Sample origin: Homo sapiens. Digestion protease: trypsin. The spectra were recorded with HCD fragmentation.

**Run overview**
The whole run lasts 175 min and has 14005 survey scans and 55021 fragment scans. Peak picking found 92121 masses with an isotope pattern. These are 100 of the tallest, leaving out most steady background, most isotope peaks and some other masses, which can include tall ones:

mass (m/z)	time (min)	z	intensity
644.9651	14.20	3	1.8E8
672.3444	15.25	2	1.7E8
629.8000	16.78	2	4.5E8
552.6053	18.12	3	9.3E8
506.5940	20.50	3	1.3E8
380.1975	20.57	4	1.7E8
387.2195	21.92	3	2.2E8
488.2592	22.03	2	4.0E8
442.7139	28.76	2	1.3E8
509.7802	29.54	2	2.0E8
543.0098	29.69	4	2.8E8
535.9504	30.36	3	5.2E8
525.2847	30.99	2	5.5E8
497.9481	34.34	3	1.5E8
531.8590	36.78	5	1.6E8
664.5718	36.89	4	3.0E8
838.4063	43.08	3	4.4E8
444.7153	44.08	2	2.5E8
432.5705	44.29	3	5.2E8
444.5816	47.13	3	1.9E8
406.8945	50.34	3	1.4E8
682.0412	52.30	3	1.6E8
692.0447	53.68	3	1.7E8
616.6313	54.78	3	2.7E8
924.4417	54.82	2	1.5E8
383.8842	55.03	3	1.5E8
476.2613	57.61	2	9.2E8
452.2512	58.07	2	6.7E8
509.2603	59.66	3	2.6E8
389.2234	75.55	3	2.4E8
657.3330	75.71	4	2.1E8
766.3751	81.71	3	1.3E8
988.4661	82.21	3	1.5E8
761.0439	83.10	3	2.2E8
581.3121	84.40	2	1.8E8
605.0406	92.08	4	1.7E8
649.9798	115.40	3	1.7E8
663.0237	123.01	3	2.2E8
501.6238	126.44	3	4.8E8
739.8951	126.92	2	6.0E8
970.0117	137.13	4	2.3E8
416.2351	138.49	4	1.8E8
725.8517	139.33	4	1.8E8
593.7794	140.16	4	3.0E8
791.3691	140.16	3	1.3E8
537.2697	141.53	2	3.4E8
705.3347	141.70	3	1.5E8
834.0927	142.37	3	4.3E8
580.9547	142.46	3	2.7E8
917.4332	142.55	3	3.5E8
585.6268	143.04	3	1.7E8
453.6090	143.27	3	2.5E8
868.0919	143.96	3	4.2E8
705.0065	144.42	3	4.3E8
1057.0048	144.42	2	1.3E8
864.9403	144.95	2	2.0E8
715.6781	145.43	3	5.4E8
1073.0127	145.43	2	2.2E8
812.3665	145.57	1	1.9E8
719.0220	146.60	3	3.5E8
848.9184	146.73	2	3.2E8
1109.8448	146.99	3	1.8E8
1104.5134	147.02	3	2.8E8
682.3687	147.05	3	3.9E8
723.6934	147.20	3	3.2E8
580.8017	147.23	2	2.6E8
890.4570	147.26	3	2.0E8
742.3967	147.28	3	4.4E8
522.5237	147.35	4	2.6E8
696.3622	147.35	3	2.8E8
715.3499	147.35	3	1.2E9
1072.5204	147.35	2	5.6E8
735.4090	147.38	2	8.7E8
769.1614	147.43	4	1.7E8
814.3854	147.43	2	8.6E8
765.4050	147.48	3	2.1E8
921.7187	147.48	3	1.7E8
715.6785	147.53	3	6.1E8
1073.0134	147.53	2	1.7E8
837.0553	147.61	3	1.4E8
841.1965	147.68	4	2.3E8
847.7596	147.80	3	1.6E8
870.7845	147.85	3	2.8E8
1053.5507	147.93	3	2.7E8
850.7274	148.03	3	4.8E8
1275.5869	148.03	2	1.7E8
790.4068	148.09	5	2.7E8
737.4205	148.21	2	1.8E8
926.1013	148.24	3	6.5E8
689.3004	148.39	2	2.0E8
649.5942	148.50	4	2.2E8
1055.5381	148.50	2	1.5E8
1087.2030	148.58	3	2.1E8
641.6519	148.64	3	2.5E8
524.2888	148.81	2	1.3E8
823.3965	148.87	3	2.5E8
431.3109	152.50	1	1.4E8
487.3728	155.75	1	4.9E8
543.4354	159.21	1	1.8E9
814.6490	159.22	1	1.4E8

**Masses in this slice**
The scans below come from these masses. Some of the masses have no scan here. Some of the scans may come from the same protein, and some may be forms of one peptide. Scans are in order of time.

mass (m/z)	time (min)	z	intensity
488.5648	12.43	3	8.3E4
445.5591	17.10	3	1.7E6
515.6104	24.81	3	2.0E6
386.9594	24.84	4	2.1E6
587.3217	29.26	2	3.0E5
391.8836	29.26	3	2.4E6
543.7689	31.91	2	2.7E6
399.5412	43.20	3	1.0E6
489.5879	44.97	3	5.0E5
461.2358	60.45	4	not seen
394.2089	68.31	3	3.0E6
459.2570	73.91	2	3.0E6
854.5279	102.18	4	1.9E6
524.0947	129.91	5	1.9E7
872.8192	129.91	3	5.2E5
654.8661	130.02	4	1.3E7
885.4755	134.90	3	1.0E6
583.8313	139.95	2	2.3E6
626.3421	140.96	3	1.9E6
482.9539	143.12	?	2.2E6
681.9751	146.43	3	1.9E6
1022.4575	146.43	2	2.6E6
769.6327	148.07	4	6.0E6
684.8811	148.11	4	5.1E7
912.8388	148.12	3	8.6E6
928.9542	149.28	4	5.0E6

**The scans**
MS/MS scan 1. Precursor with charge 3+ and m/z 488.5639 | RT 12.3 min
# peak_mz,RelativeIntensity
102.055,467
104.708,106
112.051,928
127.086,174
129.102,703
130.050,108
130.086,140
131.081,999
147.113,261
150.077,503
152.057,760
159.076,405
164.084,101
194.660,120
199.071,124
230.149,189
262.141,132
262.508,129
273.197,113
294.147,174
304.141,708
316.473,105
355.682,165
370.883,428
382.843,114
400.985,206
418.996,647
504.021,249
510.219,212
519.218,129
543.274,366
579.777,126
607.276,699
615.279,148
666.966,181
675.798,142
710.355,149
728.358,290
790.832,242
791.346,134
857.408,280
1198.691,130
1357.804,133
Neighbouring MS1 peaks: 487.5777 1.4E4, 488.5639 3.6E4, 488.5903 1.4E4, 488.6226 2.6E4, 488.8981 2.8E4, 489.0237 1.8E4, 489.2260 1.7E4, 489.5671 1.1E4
Best match: LQRNESEPSEM(ox)K
Chance of being right: 99%
From: Rho GTPase-activating protein 32 (ARHGAP32, A7KAX9)
Explained peaks: 102.055 = imm E, 129.102 = y1-H2O, 130.086 = y1-NH3, 147.113 = y1, 230.149 = y2-CH4SO, 294.147 = y2, 304.141 = y5²⁺, 355.682 = b6-H2O²⁺, 510.219 = y4, 543.274 = y5-CH4SO, 607.276 = y5, 675.798 = y11²⁺, 710.355 = b6-H2O, 728.358 = b6, 857.408 = b7

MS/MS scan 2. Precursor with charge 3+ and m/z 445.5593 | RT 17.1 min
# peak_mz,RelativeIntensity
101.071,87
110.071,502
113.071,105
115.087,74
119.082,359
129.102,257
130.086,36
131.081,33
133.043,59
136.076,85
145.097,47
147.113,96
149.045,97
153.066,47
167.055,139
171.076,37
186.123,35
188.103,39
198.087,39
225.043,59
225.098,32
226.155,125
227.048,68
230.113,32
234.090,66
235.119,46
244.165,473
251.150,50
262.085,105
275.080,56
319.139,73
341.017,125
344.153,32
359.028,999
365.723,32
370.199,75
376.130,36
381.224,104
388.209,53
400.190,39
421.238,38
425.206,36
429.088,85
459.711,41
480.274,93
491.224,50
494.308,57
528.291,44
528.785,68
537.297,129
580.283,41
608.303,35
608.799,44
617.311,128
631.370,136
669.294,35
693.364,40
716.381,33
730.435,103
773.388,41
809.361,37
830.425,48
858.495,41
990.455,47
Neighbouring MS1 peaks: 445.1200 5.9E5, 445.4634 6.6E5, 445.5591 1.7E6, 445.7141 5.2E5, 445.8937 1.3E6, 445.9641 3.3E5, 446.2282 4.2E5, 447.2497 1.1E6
Best match: TC(cam)NTQVHLHPK
Chance of being right: 99%
From: Ubiquitin carboxyl-terminal hydrolase CYLD (CYLD, Q9NQC7)
Explained peaks: 101.071 = imm Q, 110.071 = imm H, 129.102 = y1-H2O, 130.086 = y1-NH3, 133.043 = imm C(cam), 147.113 = y1, 226.155 = y2-H2O, 234.090 = a2, 244.165 = y2, 262.085 = b2, 365.723 = y6²⁺, 376.130 = b3, 381.224 = y3, 388.209 = internal-HLH, 421.238 = y7-NH3²⁺, 480.274 = y8²⁺, 494.308 = y4, 528.291 = y9-H2O²⁺, 528.785 = y9-NH3²⁺, 537.297 = y9²⁺, 608.303 = y10-H2O²⁺, 608.799 = y10-NH3²⁺, 617.311 = y10²⁺, 631.370 = y5, 730.435 = y6, 858.495 = y7

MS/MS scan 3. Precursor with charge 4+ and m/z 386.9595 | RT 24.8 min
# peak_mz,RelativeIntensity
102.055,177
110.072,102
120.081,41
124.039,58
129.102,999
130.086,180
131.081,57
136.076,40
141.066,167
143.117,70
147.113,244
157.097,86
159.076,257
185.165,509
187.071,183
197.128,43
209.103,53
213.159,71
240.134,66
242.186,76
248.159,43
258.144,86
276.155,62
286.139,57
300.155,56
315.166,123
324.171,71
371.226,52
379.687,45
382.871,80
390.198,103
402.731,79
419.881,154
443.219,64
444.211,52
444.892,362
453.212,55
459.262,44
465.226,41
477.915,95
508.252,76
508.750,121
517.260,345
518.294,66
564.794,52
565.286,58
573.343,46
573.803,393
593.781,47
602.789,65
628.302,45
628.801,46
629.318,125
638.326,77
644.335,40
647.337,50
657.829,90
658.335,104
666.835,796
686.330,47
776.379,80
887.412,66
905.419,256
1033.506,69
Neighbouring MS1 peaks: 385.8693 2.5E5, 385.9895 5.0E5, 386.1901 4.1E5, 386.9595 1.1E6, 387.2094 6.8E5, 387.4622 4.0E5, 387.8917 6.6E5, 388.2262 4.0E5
Best match: LVGEIKEEEKNEK
Chance of being right: 99%
From: Protein SGT1 homolog (SUGT1, Q9Y2Z0)
Explained peaks: 102.055 = imm E, 129.102 = y1-H2O, 130.086 = y1-NH3, 147.113 = y1, 157.097 = internal-VG, 159.076 = internal-GE-CO, 185.165 = a2, 187.071 = internal-GE, 213.159 = b2, 242.186 = a3, 258.144 = y2-H2O, 276.155 = y2, 286.139 = internal-VGE, 300.155 = internal-GEI, 315.166 = y5-H2O²⁺, 324.171 = y5²⁺, 371.226 = internal-EIK, 379.687 = y6-H2O²⁺, 382.871 = y9³⁺, 390.198 = y3, 444.211 = y7-H2O²⁺, 444.892 = y11³⁺, 453.212 = y7²⁺, 477.915 = y12³⁺, 508.252 = y8-H2O²⁺, 508.750 = y8-NH3²⁺, 517.260 = y8²⁺, 518.294 = y4, 564.794 = y9-H2O²⁺, 565.286 = y9-NH3²⁺, 573.803 = y9²⁺, 629.318 = y5-H2O, 638.326 = y10²⁺, 647.337 = y5, 657.829 = y11-H2O²⁺, 658.335 = y11-H2O²⁺ iso1, 666.835 = y11²⁺, 776.379 = y6, 887.412 = y7-H2O, 905.419 = y7, 1033.506 = y8

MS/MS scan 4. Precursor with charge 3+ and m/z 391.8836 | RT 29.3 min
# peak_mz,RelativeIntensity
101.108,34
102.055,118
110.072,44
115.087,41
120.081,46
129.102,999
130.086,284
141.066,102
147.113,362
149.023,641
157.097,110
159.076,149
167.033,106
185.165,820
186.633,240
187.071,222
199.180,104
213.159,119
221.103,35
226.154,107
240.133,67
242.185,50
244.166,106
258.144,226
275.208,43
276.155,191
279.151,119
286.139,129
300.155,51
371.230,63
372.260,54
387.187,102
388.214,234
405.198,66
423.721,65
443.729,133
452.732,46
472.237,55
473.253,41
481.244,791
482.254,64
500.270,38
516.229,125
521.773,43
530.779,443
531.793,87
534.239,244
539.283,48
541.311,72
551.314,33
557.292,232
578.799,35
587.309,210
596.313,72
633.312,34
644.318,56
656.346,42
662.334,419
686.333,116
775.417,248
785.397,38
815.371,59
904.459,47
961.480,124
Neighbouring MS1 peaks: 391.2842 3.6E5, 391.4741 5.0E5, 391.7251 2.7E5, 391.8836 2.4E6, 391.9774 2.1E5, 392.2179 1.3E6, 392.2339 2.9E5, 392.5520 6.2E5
Relative to scan 3, the neutral mass is about 371.18 Da lighter. Recurring here: scan 3's b2, y1 and y2. Moved by the same mass, divided by the ion's charge: that scan's y6 to 405.198 (y3 here), y7 to 534.239 (y4 here), y8 to 662.334 (y5 here), y9²⁺ to 388.214 (y6²⁺ here), y10²⁺ to 452.732 (y7²⁺ here).
Best match: LVGEIKEEEK
Chance of being right: 99%
From: Protein SGT1 homolog (SUGT1, Q9Y2Z0)
Explained peaks: 101.108 = imm K, 102.055 = imm E, 129.102 = y1-H2O, 130.086 = y1-NH3, 147.113 = y1, 157.097 = internal-VG, 159.076 = internal-GE-CO, 185.165 = a2, 187.071 = internal-GE, 213.159 = b2, 242.185 = a3, 258.144 = y2-H2O, 276.155 = y2, 286.139 = internal-VGE, 300.155 = internal-GEI, 371.230 = internal-EIK, 387.187 = y3-H2O, 388.214 = y6²⁺, 405.198 = y3, 443.729 = y7-H2O²⁺, 452.732 = y7²⁺, 472.237 = y8-H2O²⁺, 481.244 = y8²⁺, 500.270 = internal-EIKE, 516.229 = y4-H2O, 521.773 = y9-H2O²⁺, 530.779 = y9²⁺, 534.239 = y4, 644.318 = y5-H2O, 662.334 = y5, 775.417 = y6, 904.459 = y7, 961.480 = y8

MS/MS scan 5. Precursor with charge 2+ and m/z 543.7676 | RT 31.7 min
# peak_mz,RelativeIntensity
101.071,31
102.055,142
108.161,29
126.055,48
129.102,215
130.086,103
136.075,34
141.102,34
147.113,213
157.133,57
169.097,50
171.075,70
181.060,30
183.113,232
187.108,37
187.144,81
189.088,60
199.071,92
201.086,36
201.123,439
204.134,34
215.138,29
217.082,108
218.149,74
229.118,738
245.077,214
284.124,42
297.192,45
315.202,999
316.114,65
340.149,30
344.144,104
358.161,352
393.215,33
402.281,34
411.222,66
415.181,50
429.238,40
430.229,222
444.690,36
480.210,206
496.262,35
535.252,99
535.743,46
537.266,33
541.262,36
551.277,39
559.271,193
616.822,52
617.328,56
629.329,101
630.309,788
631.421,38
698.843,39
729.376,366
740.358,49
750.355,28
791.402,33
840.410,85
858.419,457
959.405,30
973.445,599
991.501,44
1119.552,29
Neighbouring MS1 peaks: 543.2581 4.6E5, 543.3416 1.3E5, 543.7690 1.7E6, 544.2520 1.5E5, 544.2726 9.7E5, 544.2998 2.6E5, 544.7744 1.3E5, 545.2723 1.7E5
Best match: IDEVAEDPAK
Chance of being right: 99%
From: Ubiquitin carboxyl-terminal hydrolase CYLD (CYLD, Q9NQC7)
Explained peaks: 102.055 = imm E, 129.102 = y1-H2O, 130.086 = y1-NH3, 141.102 = internal-PA-CO, 147.113 = y1, 169.097 = internal-PA, 201.086 = internal-AE, 201.123 = a2, 217.082 = internal-DE-CO, 218.149 = y2, 229.118 = b2, 245.077 = internal-DE, 284.124 = internal-DPA, 297.192 = y3-H2O, 315.202 = y3, 316.114 = internal-AED, 340.149 = b3-H2O, 344.144 = internal-DEV, 358.161 = b3, 415.181 = internal-DEVA, 430.229 = y4, 535.252 = p-NH3²⁺, 541.262 = y5-H2O, 559.271 = y5, 630.309 = y6, 729.376 = y7, 840.410 = y8-H2O, 858.419 = y8, 973.445 = y9

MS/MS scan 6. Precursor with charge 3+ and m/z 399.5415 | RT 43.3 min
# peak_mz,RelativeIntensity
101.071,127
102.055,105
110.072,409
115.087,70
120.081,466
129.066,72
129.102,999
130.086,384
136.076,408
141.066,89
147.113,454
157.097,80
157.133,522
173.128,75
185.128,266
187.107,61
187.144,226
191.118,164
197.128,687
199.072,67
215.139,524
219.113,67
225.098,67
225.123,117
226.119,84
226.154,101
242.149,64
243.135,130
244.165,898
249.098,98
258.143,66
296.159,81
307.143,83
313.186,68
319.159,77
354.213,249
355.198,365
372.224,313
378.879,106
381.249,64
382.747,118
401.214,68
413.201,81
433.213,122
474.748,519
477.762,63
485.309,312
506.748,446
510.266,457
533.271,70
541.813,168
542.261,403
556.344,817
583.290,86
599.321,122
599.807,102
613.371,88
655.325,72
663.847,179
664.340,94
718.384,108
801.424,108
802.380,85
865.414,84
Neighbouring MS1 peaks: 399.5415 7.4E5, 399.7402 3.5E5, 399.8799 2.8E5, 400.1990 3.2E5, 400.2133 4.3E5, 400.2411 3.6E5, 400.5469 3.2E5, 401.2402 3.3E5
Best match: LAFM(ox)SRGVGDK
Chance of being right: 99%
From: Ubiquitin carboxyl-terminal hydrolase CYLD (CYLD, Q9NQC7)
Explained peaks: 120.081 = imm F, 129.102 = y1-H2O, 130.086 = y1-NH3, 147.113 = y1, 157.133 = a2, 185.128 = b2, 319.159 = y3, 401.214 = y8-CH4SO²⁺, 433.213 = y8²⁺, 474.748 = y9-CH4SO²⁺, 506.748 = y9²⁺, 510.266 = y10-CH4SO²⁺, 542.261 = y10²⁺, 718.384 = y7, 801.424 = y8-CH4SO, 865.414 = y8

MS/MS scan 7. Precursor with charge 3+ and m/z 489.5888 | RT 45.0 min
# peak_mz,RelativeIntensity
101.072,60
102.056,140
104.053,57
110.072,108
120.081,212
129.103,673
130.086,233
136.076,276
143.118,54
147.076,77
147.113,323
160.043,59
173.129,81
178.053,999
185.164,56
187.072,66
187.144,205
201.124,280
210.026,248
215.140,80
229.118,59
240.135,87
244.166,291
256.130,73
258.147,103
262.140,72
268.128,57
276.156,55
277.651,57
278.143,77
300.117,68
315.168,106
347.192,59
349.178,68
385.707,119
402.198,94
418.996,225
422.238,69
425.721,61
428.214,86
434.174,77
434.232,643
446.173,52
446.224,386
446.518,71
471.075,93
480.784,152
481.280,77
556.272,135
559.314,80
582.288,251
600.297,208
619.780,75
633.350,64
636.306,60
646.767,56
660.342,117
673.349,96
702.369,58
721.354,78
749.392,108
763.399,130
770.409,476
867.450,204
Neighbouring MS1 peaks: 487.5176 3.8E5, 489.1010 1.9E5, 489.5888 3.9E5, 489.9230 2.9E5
Best match: ADKSPTPPNLPSDK
Chance of being right: 99%
From: Rho GTPase-activating protein 32 (ARHGAP32, A7KAX9)
Explained peaks: 129.103 = y1-H2O, 130.086 = y1-NH3, 147.113 = y1, 187.072 = b2, 262.140 = y2, 300.117 = internal-PSD, 315.168 = b3, 349.178 = y3, 385.707 = y7²⁺, 402.198 = b4, 422.238 = internal-PPNL, 425.721 = y8-NH3²⁺, 428.214 = y4-H2O, 434.232 = y8²⁺, 446.224 = y4, 559.314 = y5, 582.288 = b6-H2O, 600.297 = b6, 673.349 = y6, 770.409 = y7, 867.450 = y8

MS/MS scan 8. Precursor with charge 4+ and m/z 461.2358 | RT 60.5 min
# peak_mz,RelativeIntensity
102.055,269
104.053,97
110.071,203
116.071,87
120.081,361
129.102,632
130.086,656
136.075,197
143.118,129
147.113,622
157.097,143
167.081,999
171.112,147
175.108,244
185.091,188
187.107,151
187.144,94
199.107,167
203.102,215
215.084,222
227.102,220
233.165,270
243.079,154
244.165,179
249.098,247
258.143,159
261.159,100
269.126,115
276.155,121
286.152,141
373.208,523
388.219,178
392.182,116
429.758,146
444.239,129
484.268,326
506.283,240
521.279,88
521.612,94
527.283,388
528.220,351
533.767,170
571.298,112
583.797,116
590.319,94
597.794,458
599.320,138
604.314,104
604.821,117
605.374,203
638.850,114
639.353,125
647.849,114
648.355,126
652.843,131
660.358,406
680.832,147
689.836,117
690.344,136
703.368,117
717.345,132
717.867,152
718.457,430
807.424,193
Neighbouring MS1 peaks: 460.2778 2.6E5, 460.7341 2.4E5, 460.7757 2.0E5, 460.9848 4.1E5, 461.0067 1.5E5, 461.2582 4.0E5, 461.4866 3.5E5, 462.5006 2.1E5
Best match: EMERPWVRQPSAPEK as its M+2 isotope
Chance of being right: 99%
From: Rho GTPase-activating protein 32 (ARHGAP32, A7KAX9)
Explained peaks: 102.055 = a1, 104.053 = imm M, 129.102 = y1-H2O, 130.086 = y1-NH3, 147.113 = y1, 187.107 = y3²⁺, 243.079 = b2-H2O, 258.143 = y2-H2O, 276.155 = y2, 373.208 = y3, 484.268 = y12³⁺, 506.283 = y9²⁺, 527.283 = y13³⁺, 528.220 = b4-H2O, 533.767 = b8-H2O²⁺, 590.319 = y10-H2O²⁺, 597.794 = b9-H2O²⁺, 599.320 = y10²⁺, 638.850 = y11-H2O²⁺, 639.353 = y11-H2O²⁺ iso1, 647.849 = y11²⁺, 648.355 = y11²⁺ iso1, 689.836 = b11-H2O²⁺, 690.344 = b11-H2O²⁺ iso1

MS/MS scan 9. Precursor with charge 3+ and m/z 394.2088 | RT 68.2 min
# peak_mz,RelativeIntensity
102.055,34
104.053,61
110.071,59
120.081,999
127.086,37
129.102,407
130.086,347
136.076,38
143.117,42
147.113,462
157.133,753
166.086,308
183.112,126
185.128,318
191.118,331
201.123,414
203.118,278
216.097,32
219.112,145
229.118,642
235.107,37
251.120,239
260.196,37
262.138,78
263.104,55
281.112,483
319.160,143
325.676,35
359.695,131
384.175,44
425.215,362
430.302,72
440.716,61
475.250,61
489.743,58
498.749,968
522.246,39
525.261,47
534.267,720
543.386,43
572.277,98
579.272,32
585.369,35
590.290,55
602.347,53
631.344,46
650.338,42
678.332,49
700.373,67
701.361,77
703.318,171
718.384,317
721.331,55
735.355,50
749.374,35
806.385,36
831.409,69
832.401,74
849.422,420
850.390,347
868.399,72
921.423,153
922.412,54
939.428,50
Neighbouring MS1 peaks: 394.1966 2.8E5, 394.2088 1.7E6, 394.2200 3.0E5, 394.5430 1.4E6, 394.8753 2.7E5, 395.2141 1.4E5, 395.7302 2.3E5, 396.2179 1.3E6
Compared with scan 6, this peptide measures about 16.00 Da lighter. The peaks in common include that scan's b2, y1, y3 and y7. Moved by the same mass, divided by the ion's charge: that scan's y8 to 849.422, y8²⁺ to 425.215, y9²⁺ to 498.749, y10²⁺ to 534.267.
Best match: LAFMSRGVGDK
Chance of being right: 99%
From: Ubiquitin carboxyl-terminal hydrolase CYLD (CYLD, Q9NQC7)
Explained peaks: 104.053 = imm M, 120.081 = imm F, 129.102 = y1-H2O, 130.086 = y1-NH3, 147.113 = y1, 157.133 = a2, 185.128 = b2, 191.118 = internal-AF-CO, 219.112 = internal-AF, 262.138 = y2, 319.160 = y3, 359.695 = y7²⁺, 425.215 = y8²⁺, 475.250 = y5, 489.743 = y9-H2O²⁺, 498.749 = y9²⁺, 522.246 = internal-FMSR, 525.261 = y10-H2O²⁺, 534.267 = y10²⁺, 631.344 = y6, 700.373 = y7-H2O, 701.361 = y7-NH3, 718.384 = y7, 831.409 = y8-H2O, 832.401 = y8-NH3, 849.422 = y8

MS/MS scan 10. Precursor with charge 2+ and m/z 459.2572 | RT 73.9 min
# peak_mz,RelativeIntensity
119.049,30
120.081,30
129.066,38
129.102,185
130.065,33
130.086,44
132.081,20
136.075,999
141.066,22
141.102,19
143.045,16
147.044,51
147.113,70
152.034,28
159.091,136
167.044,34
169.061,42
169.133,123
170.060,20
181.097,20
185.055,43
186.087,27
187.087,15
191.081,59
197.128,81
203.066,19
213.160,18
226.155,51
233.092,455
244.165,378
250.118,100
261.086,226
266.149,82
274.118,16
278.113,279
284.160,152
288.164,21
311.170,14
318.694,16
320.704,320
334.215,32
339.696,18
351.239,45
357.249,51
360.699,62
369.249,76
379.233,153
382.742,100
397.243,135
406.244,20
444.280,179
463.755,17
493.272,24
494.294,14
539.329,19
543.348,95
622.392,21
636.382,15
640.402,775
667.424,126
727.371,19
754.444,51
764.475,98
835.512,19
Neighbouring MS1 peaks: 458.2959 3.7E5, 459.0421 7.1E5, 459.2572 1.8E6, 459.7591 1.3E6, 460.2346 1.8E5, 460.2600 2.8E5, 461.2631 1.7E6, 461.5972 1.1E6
Best match: YNPVSLPK
Chance of being right: 99%
From: Ubiquitin carboxyl-terminal hydrolase CYLD (CYLD, Q9NQC7)
Explained peaks: 129.102 = y1-H2O, 130.086 = y1-NH3, 136.075 = imm Y, 147.113 = y1, 169.133 = internal-PV-CO, 197.128 = internal-PV, 226.155 = y2-H2O, 244.165 = y2, 250.118 = a2, 261.086 = b2-NH3, 266.149 = internal-PVS-H2O, 278.113 = b2, 284.160 = internal-PVS, 311.170 = internal-NPV, 320.704 = y6²⁺, 357.249 = y3, 397.243 = internal-PVSL, 444.280 = y4, 494.294 = internal-PVSLP, 543.348 = y5, 622.392 = y6-H2O, 640.402 = y6, 754.444 = y7

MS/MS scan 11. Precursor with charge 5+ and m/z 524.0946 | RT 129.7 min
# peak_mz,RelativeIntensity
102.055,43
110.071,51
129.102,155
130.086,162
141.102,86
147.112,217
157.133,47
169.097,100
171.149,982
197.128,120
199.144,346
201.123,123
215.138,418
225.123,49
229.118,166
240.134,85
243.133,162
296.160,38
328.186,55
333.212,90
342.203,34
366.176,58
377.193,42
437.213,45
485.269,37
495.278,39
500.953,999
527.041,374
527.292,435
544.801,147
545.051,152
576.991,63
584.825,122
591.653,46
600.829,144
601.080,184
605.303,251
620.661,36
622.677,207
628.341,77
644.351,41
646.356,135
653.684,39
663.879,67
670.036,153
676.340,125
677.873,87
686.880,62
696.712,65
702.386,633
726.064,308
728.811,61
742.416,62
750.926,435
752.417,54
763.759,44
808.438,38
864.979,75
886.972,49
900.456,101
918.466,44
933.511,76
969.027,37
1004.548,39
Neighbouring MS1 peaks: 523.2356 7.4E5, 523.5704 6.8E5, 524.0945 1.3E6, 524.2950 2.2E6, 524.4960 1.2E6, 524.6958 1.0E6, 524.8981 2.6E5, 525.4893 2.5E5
Best match: VVEIAPAAHLDPQLRTRLTSDSVK
Chance of being right: 99%
From: Pyruvate carboxylase, mitochondrial (PC, P11498)
Explained peaks: 102.055 = imm E, 110.071 = imm H, 129.102 = y1-H2O, 130.086 = y1-NH3, 141.102 = internal-AP-CO, 147.112 = y1, 169.097 = internal-AP, 171.149 = a2, 197.128 = internal-LT-H2O, 199.144 = b2, 201.123 = internal-VE-CO, 215.138 = internal-LT, 225.123 = internal-EI-H2O, 229.118 = internal-VE, 240.134 = internal-APA, 243.133 = internal-EI, 328.186 = b3, 333.212 = y3, 342.203 = internal-VEI, 366.176 = internal-HLD, 377.193 = internal-PAAH, 437.213 = internal-AHLD, 500.953 = y13³⁺, 576.991 = y15³⁺, 605.303 = internal-PAAHLD, 622.677 = y16³⁺, 646.356 = y17³⁺, 670.036 = y18³⁺, 702.386 = y19³⁺, 726.064 = y20³⁺, 742.416 = y13-NH3²⁺, 750.926 = y13²⁺, 763.759 = y21³⁺, 808.438 = y14²⁺, 864.979 = y15²⁺, 933.511 = y16²⁺, 969.027 = y17²⁺, 1004.548 = y18²⁺

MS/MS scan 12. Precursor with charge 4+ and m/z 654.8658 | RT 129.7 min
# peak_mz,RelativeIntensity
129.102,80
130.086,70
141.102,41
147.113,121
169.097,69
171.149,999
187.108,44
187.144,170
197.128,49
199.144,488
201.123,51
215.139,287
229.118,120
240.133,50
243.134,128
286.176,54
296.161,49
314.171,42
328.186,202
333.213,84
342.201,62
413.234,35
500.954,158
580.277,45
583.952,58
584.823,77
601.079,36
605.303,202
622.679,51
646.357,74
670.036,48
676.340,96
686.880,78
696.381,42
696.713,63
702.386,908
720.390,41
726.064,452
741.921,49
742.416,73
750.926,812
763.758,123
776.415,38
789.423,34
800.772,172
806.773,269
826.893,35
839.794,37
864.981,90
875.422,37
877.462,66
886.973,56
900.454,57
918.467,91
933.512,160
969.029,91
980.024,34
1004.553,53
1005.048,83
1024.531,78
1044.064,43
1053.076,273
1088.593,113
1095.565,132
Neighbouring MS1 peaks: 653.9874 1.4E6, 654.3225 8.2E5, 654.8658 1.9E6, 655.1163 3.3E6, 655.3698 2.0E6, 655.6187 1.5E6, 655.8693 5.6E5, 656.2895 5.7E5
The same neutral mass as scan 11, in a different charge state and at about the same time. The peaks in common include that scan's y16³⁺, y17²⁺, y17³⁺, y18²⁺, y18³⁺, y19³⁺, y20³⁺ and y21³⁺.
Best match: VVEIAPAAHLDPQLRTRLTSDSVK
Chance of being right: 99%
From: Pyruvate carboxylase, mitochondrial (PC, P11498)
Explained peaks: 129.102 = y1-H2O, 130.086 = y1-NH3, 141.102 = internal-AP-CO, 147.113 = y1, 169.097 = internal-AP, 171.149 = a2, 187.108 = internal-SV, 199.144 = b2, 201.123 = internal-VE-CO, 229.118 = internal-VE, 240.133 = internal-APA, 243.134 = internal-EI, 296.161 = internal-EIA-H2O, 314.171 = internal-EIA, 328.186 = b3, 333.213 = y3, 342.201 = internal-VEI, 500.954 = y13³⁺, 605.303 = internal-PAAHLD, 622.679 = y16³⁺, 646.357 = y17³⁺, 670.036 = y18³⁺, 702.386 = y19³⁺, 726.064 = y20³⁺, 741.921 = y13-H2O²⁺, 742.416 = y13-NH3²⁺, 750.926 = y13²⁺, 763.758 = y21³⁺, 806.773 = y22³⁺, 839.794 = y23³⁺, 864.981 = y15²⁺, 933.512 = y16²⁺, 969.029 = y17²⁺, 1004.553 = y18²⁺, 1005.048 = y18²⁺ iso1, 1044.064 = y19-H2O²⁺, 1053.076 = y19²⁺, 1088.593 = y20²⁺
Likely interfering peptide: TLAFTSVDLTNK (2+, m/z 655.35): 215.139 = b2, 286.176 = b3, 720.390 = b7, 776.415 = y7, 877.462 = y8, 1024.531 = y9, 1095.565 = y10

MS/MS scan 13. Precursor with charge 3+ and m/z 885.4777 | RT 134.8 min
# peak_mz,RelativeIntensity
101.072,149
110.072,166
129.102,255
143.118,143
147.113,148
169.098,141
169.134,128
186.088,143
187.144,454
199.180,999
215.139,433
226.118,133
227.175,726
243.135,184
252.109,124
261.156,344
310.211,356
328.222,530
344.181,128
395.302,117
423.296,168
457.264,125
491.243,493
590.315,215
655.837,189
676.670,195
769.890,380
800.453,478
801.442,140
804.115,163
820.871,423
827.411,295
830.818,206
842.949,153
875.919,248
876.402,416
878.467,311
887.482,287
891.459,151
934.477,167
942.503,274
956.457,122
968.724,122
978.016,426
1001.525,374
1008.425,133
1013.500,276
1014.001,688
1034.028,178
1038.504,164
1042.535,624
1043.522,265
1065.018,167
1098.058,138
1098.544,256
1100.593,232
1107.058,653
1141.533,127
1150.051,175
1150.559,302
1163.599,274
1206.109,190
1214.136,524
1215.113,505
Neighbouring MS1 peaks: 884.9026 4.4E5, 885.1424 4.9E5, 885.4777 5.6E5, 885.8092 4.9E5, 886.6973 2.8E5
Best match: LLTLEEAQARTQAQVNSPIVTENK as its M+1 isotope
Chance of being right: 99%
From: Rho GTPase-activating protein 32 (ARHGAP32, A7KAX9)
Explained peaks: 101.072 = imm Q, 129.102 = y1-H2O, 147.113 = y1, 187.144 = internal-LT-CO, 199.180 = a2, 215.139 = internal-LT, 227.175 = b2, 243.135 = internal-LE, 261.156 = y2, 310.211 = b3-H2O, 328.222 = b3, 344.181 = internal-TLE, 423.296 = b4-H2O, 457.264 = internal-LTLE, 491.243 = y4, 590.315 = y5, 800.453 = y7, 842.949 = y15²⁺, 878.467 = y16²⁺, 887.482 = y8, 942.503 = y17²⁺, 978.016 = y18²⁺, 1001.525 = y9, 1034.028 = y19-NH3²⁺, 1042.535 = y19²⁺, 1098.058 = y20-H2O²⁺, 1098.544 = y20-NH3²⁺, 1100.593 = y10, 1107.058 = y20²⁺, 1163.599 = y21²⁺, 1214.136 = y22²⁺

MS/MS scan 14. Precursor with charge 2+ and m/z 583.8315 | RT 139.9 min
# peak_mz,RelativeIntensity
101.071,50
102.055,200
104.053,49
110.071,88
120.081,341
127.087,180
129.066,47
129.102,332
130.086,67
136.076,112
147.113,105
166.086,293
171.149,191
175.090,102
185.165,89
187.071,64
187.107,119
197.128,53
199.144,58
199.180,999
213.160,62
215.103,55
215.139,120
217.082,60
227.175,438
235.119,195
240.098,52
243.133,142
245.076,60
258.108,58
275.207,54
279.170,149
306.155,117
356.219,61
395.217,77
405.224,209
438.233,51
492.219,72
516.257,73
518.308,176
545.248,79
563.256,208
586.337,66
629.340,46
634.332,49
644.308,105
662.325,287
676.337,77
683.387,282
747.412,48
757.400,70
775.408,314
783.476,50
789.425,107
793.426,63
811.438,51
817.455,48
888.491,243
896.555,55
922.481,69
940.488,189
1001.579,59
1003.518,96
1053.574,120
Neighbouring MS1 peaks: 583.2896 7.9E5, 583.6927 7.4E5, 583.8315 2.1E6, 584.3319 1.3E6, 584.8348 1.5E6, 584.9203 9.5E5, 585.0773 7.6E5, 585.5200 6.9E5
Best match: ILEQPHAVLF
Chance of being right: 99%
From: Ubiquitin carboxyl-terminal hydrolase CYLD (CYLD, Q9NQC7)
Explained peaks: 101.071 = imm Q, 102.055 = imm E, 110.071 = imm H, 120.081 = imm F, 166.086 = y1, 185.165 = internal-VL-CO, 199.180 = a2, 213.160 = internal-VL, 215.139 = internal-LE-CO, 227.175 = b2, 235.119 = internal-PH, 240.098 = internal-EQ-H2O, 243.133 = internal-LE, 258.108 = internal-EQ, 279.170 = y2, 306.155 = internal-PHA, 356.219 = b3, 395.217 = b7²⁺, 405.224 = internal-PHAV, 492.219 = internal-EQPH, 518.308 = internal-PHAVL, 586.337 = y5, 683.387 = y6, 789.425 = b7, 811.438 = y7, 888.491 = b8, 922.481 = y8-H2O, 940.488 = y8, 1001.579 = b9, 1053.574 = y9

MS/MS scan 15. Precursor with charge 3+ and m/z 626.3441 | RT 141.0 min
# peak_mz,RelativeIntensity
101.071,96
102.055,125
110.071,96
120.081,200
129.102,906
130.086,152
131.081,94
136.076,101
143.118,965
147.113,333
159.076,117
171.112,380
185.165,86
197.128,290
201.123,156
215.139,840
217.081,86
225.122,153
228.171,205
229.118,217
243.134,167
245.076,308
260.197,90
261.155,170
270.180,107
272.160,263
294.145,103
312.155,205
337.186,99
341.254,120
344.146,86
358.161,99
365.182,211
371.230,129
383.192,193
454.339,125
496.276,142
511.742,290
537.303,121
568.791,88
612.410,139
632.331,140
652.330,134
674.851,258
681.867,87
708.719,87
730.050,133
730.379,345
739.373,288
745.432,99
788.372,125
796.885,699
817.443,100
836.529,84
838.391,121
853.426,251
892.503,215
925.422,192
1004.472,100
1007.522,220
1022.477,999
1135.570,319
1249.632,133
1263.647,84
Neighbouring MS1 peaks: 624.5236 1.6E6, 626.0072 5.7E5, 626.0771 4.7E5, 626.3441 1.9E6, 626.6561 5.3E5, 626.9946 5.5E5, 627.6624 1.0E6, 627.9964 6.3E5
Best match: ELSALVKLPSGEDYNLK as its M+1 isotope
Chance of being right: 90%
From: Protein SGT1 homolog (SUGT1, Q9Y2Z0)
Explained peaks: 102.055 = a1, 129.102 = y1-H2O, 130.086 = y1-NH3, 136.076 = imm Y, 147.113 = y1, 215.139 = a2, 225.122 = b2-H2O, 243.134 = b2, 260.197 = y2, 272.160 = internal-LSA, 312.155 = b3-H2O, 341.254 = internal-LVK, 371.230 = b7²⁺, 383.192 = b4-H2O, 454.339 = internal-LVKL, 496.276 = b5-H2O, 511.742 = y9²⁺, 537.303 = y4, 632.331 = y11²⁺, 652.330 = y5, 681.867 = y12²⁺, 817.443 = y15²⁺, 836.529 = b8-H2O, 838.391 = y7, 925.422 = y8, 1004.472 = y9-H2O, 1022.477 = y9, 1135.570 = y10, 1263.647 = y11

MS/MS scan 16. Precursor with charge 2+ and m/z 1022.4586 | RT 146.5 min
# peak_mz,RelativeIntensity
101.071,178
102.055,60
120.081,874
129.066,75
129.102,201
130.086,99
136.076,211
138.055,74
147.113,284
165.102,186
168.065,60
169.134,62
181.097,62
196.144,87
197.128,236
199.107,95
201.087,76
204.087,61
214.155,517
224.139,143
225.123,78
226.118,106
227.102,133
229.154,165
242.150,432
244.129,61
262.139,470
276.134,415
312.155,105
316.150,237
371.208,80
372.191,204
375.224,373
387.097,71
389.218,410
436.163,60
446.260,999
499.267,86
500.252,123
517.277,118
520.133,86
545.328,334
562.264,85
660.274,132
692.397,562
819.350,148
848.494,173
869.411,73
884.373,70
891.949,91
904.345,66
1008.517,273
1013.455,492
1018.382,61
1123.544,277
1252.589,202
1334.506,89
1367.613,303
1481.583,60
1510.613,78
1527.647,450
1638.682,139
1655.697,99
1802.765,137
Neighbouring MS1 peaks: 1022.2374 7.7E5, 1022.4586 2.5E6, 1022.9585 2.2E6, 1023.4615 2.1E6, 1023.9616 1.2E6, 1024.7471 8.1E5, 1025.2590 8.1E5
Best match: QLFQC(cam)DEDC(cam)GVFVALDK
Chance of being right: 99%
From: Ubiquitin carboxyl-terminal hydrolase CYLD (CYLD, Q9NQC7)
Explained peaks: 101.071 = a1, 102.055 = imm E, 120.081 = imm F, 129.102 = y1-H2O, 130.086 = y1-NH3, 147.113 = y1, 214.155 = a2, 224.139 = b2-H2O, 225.123 = b2-NH3, 242.150 = b2, 244.129 = y2-H2O, 262.139 = y2, 276.134 = internal-FQ, 371.208 = b3-H2O, 372.191 = b3-NH3, 375.224 = y3, 389.218 = b3, 436.163 = internal-FQC(cam), 446.260 = y4, 499.267 = b4-H2O, 500.252 = b4-NH3, 517.277 = b4, 520.133 = internal-C(cam)DED, 545.328 = y5, 660.274 = b5-NH3, 692.397 = y6, 819.350 = y14-H2O²⁺, 848.494 = y8, 904.345 = b7-NH3, 1008.517 = y9, 1013.455 = p-H2O²⁺, 1123.544 = y10, 1252.589 = y11, 1334.506 = b11-H2O, 1367.613 = y12, 1481.583 = b12-H2O, 1510.613 = y13-NH3, 1527.647 = y13, 1638.682 = y14-NH3, 1655.697 = y14, 1802.765 = y15

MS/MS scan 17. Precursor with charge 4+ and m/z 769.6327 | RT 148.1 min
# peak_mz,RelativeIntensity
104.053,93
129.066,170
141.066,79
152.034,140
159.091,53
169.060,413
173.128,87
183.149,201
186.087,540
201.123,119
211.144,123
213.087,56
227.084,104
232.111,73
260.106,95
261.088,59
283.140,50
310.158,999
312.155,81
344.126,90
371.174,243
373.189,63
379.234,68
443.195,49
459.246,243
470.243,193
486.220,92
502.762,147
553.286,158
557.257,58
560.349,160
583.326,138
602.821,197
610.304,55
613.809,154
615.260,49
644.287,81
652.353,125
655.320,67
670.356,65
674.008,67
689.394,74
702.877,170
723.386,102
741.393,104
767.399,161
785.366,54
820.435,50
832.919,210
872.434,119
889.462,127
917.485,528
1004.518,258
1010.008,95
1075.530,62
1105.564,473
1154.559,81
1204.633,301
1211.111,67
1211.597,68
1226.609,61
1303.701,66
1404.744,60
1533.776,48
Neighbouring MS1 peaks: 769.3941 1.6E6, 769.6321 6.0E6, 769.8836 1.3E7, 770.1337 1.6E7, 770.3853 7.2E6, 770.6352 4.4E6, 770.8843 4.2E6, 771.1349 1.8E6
Best match: GQPLC(cam)VLSAMK(bio)METVVTSPMEGTVRK
Chance of being right: 90%
From: Pyruvate carboxylase, mitochondrial (PC, P11498)
Explained peaks: 104.053 = imm M, 169.060 = b2-NH3, 173.128 = internal-LS-CO, 183.149 = internal-PL-CO, 186.087 = b2, 201.123 = internal-LS, 211.144 = internal-PL, 232.111 = internal-C(cam)V-CO, 260.106 = internal-C(cam)V, 261.088 = internal-ME, 283.140 = b3, 371.174 = internal-PLC(cam), 373.189 = internal-LC(cam)V, 459.246 = y8²⁺, 470.243 = internal-PLC(cam)V, 486.220 = internal-MK(bio), 502.762 = y9²⁺, 553.286 = y10²⁺, 557.257 = internal-AMK(bio), 560.349 = y5, 583.326 = internal-PLC(cam)VL, 602.821 = y11²⁺, 615.260 = internal-K(bio)ME, 644.287 = internal-SAMK(bio), 652.353 = y12²⁺, 655.320 = b6, 670.356 = internal-PLC(cam)VLS, 689.394 = y6, 702.877 = y13²⁺, 767.399 = y14²⁺, 820.435 = y7, 832.919 = y15²⁺, 917.485 = y8, 1004.518 = y9, 1010.008 = y16²⁺, 1075.530 = y17²⁺, 1105.564 = y10, 1154.559 = y19²⁺, 1204.633 = y11, 1211.111 = y20²⁺, 1303.701 = y12, 1404.744 = y13

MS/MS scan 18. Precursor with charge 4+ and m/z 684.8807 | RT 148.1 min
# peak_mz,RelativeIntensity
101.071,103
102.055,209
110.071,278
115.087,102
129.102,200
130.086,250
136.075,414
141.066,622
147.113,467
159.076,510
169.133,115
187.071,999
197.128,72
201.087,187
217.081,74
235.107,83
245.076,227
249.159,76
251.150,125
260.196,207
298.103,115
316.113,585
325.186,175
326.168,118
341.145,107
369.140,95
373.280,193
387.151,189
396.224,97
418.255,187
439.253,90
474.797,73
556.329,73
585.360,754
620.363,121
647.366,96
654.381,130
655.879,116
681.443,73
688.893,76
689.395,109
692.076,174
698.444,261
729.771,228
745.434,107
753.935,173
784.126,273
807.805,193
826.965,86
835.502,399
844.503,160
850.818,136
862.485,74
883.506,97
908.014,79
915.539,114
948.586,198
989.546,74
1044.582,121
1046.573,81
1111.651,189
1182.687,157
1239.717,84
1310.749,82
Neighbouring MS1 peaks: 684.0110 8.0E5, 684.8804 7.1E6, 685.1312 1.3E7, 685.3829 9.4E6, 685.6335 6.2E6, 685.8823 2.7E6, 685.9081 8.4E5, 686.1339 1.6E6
Best match: ADEAYLIGRGLAPVQAYLHIPDIIK
Chance of being right: 99%
From: Pyruvate carboxylase, mitochondrial (PC, P11498)
Explained peaks: 101.071 = imm Q, 102.055 = imm E, 110.071 = imm H, 129.102 = y1-H2O, 130.086 = y1-NH3, 136.075 = imm Y, 147.113 = y1, 159.076 = a2, 169.133 = internal-PV-CO, 187.071 = b2, 197.128 = internal-PV, 201.087 = internal-EA, 217.081 = internal-DE-CO, 235.107 = internal-AY, 245.076 = internal-DE, 251.150 = internal-LH, 260.196 = y2, 298.103 = b3-H2O, 316.113 = b3, 325.186 = internal-PVQ, 326.168 = internal-IPD, 369.140 = b4-H2O, 373.280 = y3, 387.151 = b4, 396.224 = internal-APVQ, 418.255 = y7²⁺, 439.253 = internal-IPDI, 474.797 = y8²⁺, 556.329 = y9²⁺, 585.360 = y5, 647.366 = y11-NH3²⁺, 654.381 = y18³⁺, 655.879 = y11²⁺, 692.076 = y19³⁺, 698.444 = y6, 729.771 = y20³⁺, 753.935 = y13²⁺, 784.126 = y21³⁺, 807.805 = y22³⁺, 835.502 = y7, 850.818 = y23³⁺, 948.586 = y8, 1111.651 = y9, 1182.687 = y10, 1310.749 = y11

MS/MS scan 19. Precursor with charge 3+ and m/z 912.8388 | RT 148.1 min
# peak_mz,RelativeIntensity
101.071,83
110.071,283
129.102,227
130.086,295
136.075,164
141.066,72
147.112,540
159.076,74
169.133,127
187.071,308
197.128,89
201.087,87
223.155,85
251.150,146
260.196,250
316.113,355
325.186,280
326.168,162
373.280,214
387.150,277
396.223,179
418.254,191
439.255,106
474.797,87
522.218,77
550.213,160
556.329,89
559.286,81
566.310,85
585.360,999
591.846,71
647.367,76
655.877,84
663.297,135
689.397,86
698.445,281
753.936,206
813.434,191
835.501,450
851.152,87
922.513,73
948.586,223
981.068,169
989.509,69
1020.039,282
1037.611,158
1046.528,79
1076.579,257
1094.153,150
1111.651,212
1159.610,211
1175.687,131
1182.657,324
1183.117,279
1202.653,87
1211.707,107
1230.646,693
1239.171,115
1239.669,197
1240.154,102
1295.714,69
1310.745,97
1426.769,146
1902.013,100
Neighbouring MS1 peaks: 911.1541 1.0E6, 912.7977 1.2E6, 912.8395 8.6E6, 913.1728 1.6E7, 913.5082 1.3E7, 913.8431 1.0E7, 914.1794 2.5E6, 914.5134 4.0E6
Same neutral mass as scan 18, at another charge and at about the same time. Shared peaks include that scan's y7²⁺, y8, y8²⁺, y9, y9²⁺, y11, y11²⁺ and y13²⁺.
Best match: ADEAYLIGRGLAPVQAYLHIPDIIK
Chance of being right: 99%
From: Pyruvate carboxylase, mitochondrial (PC, P11498)
Explained peaks: 101.071 = imm Q, 110.071 = imm H, 129.102 = y1-H2O, 130.086 = y1-NH3, 136.075 = imm Y, 147.112 = y1, 159.076 = a2, 169.133 = internal-PV-CO, 187.071 = b2, 197.128 = internal-PV, 201.087 = internal-EA, 223.155 = internal-LH-CO, 251.150 = internal-LH, 260.196 = y2, 316.113 = b3, 325.186 = internal-PVQ, 326.168 = internal-IPD, 373.280 = y3, 387.150 = b4, 396.223 = internal-APVQ, 418.254 = y7²⁺, 439.255 = internal-IPDI, 474.797 = y8²⁺, 522.218 = a5, 550.213 = b5, 556.329 = y9²⁺, 559.286 = internal-PVQAY, 585.360 = y5, 591.846 = y10²⁺, 647.367 = y11-NH3²⁺, 655.877 = y11²⁺, 663.297 = b6, 698.445 = y6, 753.936 = y13²⁺, 813.434 = b16²⁺, 835.501 = y7, 948.586 = y8, 981.068 = y18²⁺, 989.509 = b9, 1020.039 = b19²⁺, 1037.611 = y19²⁺, 1046.528 = b10, 1076.579 = b20²⁺, 1094.153 = y20²⁺, 1111.651 = y9, 1159.610 = b11, 1175.687 = y21²⁺, 1202.653 = a12, 1230.646 = b12, 1239.171 = b23²⁺, 1239.669 = b23²⁺ iso1, 1295.714 = b24²⁺, 1310.745 = y11, 1426.769 = b14, 1902.013 = b18

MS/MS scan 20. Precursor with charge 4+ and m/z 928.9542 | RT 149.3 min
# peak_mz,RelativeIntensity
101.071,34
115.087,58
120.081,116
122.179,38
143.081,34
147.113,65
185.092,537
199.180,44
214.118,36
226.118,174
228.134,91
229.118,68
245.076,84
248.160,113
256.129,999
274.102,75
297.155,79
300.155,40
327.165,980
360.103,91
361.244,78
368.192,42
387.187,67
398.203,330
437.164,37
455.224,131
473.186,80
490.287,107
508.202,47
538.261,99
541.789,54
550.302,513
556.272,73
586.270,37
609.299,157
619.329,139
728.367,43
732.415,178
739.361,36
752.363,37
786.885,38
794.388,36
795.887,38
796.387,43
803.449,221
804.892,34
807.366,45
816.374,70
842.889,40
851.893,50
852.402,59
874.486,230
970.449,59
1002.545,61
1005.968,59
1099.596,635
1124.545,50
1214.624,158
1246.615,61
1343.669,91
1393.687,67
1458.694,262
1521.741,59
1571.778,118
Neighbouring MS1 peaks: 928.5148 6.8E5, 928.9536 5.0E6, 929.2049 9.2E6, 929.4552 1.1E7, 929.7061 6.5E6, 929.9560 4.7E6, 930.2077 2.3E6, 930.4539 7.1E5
Best match: (ac)-AAAAAGTATSQRFFQSFSDALIDEDPQAALEELTK
Chance of being right: 99%
From: Protein SGT1 homolog (SUGT1, Q9Y2Z0)
Explained peaks: 101.071 = imm Q, 115.087 = internal-AA-CO, 120.081 = imm F, 143.081 = internal-AA, 147.113 = y1, 185.092 = b2, 214.118 = internal-AAA, 226.118 = internal-PQ, 228.134 = a3, 229.118 = internal-ID, 245.076 = internal-DE, 248.160 = y2, 256.129 = b3, 274.102 = internal-SDA, 297.155 = internal-PQA, 300.155 = internal-DAL, 327.165 = b4, 360.103 = internal-DED, 361.244 = y3, 368.192 = internal-PQAA, 387.187 = internal-SDAL, 398.203 = b5, 437.164 = internal-SFSD, 455.224 = b6, 473.186 = internal-IDED, 490.287 = y4, 538.261 = b7-H2O, 541.789 = y10-NH3²⁺, 550.302 = y10²⁺, 556.272 = b7, 609.299 = b8-H2O, 619.329 = y5, 732.415 = y6, 752.363 = b15-H2O²⁺, 795.887 = b16-H2O²⁺, 796.387 = b16-H2O²⁺ iso1, 803.449 = y7, 804.892 = b16²⁺, 874.486 = y8, 970.449 = b19-H2O²⁺, 1002.545 = y9, 1005.968 = b20-H2O²⁺, 1099.596 = y10, 1214.624 = y11, 1246.615 = b13, 1343.669 = y12, 1393.687 = b14, 1458.694 = y13, 1521.741 = b15, 1571.778 = y14

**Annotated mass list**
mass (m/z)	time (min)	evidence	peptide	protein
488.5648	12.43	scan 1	LQRNESEPSEM(ox)K	ARHGAP32
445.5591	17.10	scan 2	TC(cam)NTQVHLHPK	CYLD
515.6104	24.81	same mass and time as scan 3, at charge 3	LVGEIKEEEKNEK	SUGT1
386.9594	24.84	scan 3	LVGEIKEEEKNEK	SUGT1
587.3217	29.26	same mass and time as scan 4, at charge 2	LVGEIKEEEK	SUGT1
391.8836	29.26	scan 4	LVGEIKEEEK	SUGT1
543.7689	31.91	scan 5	IDEVAEDPAK	CYLD
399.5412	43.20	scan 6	LAFM(ox)SRGVGDK	CYLD
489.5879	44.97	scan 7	ADKSPTPPNLPSDK	ARHGAP32
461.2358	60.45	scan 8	EMERPWVRQPSAPEK as its M+2 isotope	ARHGAP32
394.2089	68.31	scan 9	LAFMSRGVGDK	CYLD
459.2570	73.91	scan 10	YNPVSLPK	CYLD
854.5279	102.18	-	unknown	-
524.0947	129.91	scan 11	VVEIAPAAHLDPQLRTRLTSDSVK	PC
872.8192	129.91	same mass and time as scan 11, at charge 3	VVEIAPAAHLDPQLRTRLTSDSVK	PC
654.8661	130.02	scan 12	VVEIAPAAHLDPQLRTRLTSDSVK	PC
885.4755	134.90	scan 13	LLTLEEAQARTQAQVNSPIVTENK as its M+1 isotope	ARHGAP32
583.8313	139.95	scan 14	ILEQPHAVLF	CYLD
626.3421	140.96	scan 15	ELSALVKLPSGEDYNLK as its M+1 isotope	SUGT1
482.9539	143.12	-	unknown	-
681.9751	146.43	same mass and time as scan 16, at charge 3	QLFQC(cam)DEDC(cam)GVFVALDK	CYLD
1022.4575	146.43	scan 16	QLFQC(cam)DEDC(cam)GVFVALDK	CYLD
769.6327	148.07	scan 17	GQPLC(cam)VLSAMK(bio)METVVTSPMEGTVRK	PC
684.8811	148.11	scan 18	ADEAYLIGRGLAPVQAYLHIPDIIK	PC
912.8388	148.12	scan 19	ADEAYLIGRGLAPVQAYLHIPDIIK	PC
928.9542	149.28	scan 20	(ac)-AAAAAGTATSQRFFQSFSDALIDEDPQAALEELTK	SUGT1

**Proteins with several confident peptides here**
- Scans 1, 7, 8 and 13: 4 peptides of Rho GTPase-activating protein 32 (ARHGAP32, A7KAX9). These scans cover residues 597-620, 677-688, 1231-1244 and 1947-1961 of its 2087 residues.
- Scans 2, 5, 6, 9, 10, 14 and 16: 6 peptides of Ubiquitin carboxyl-terminal hydrolase CYLD (CYLD, Q9NQC7). These scans cover residues 74-83, 185-201, 319-329, 377-386, 819-829 and 835-842 of its 956 residues.
- Scans 3, 4, 15 and 20: 4 peptides of Protein SGT1 homolog (SUGT1, Q9Y2Z0). These scans cover residues 2-36, 205-221 and 290-302 of its 365 residues.
- Scans 11, 12, 17, 18 and 19: 3 peptides of Pyruvate carboxylase, mitochondrial (PC, P11498). These scans cover residues 80-104, 274-297 and 1134-1159 of its 1178 residues.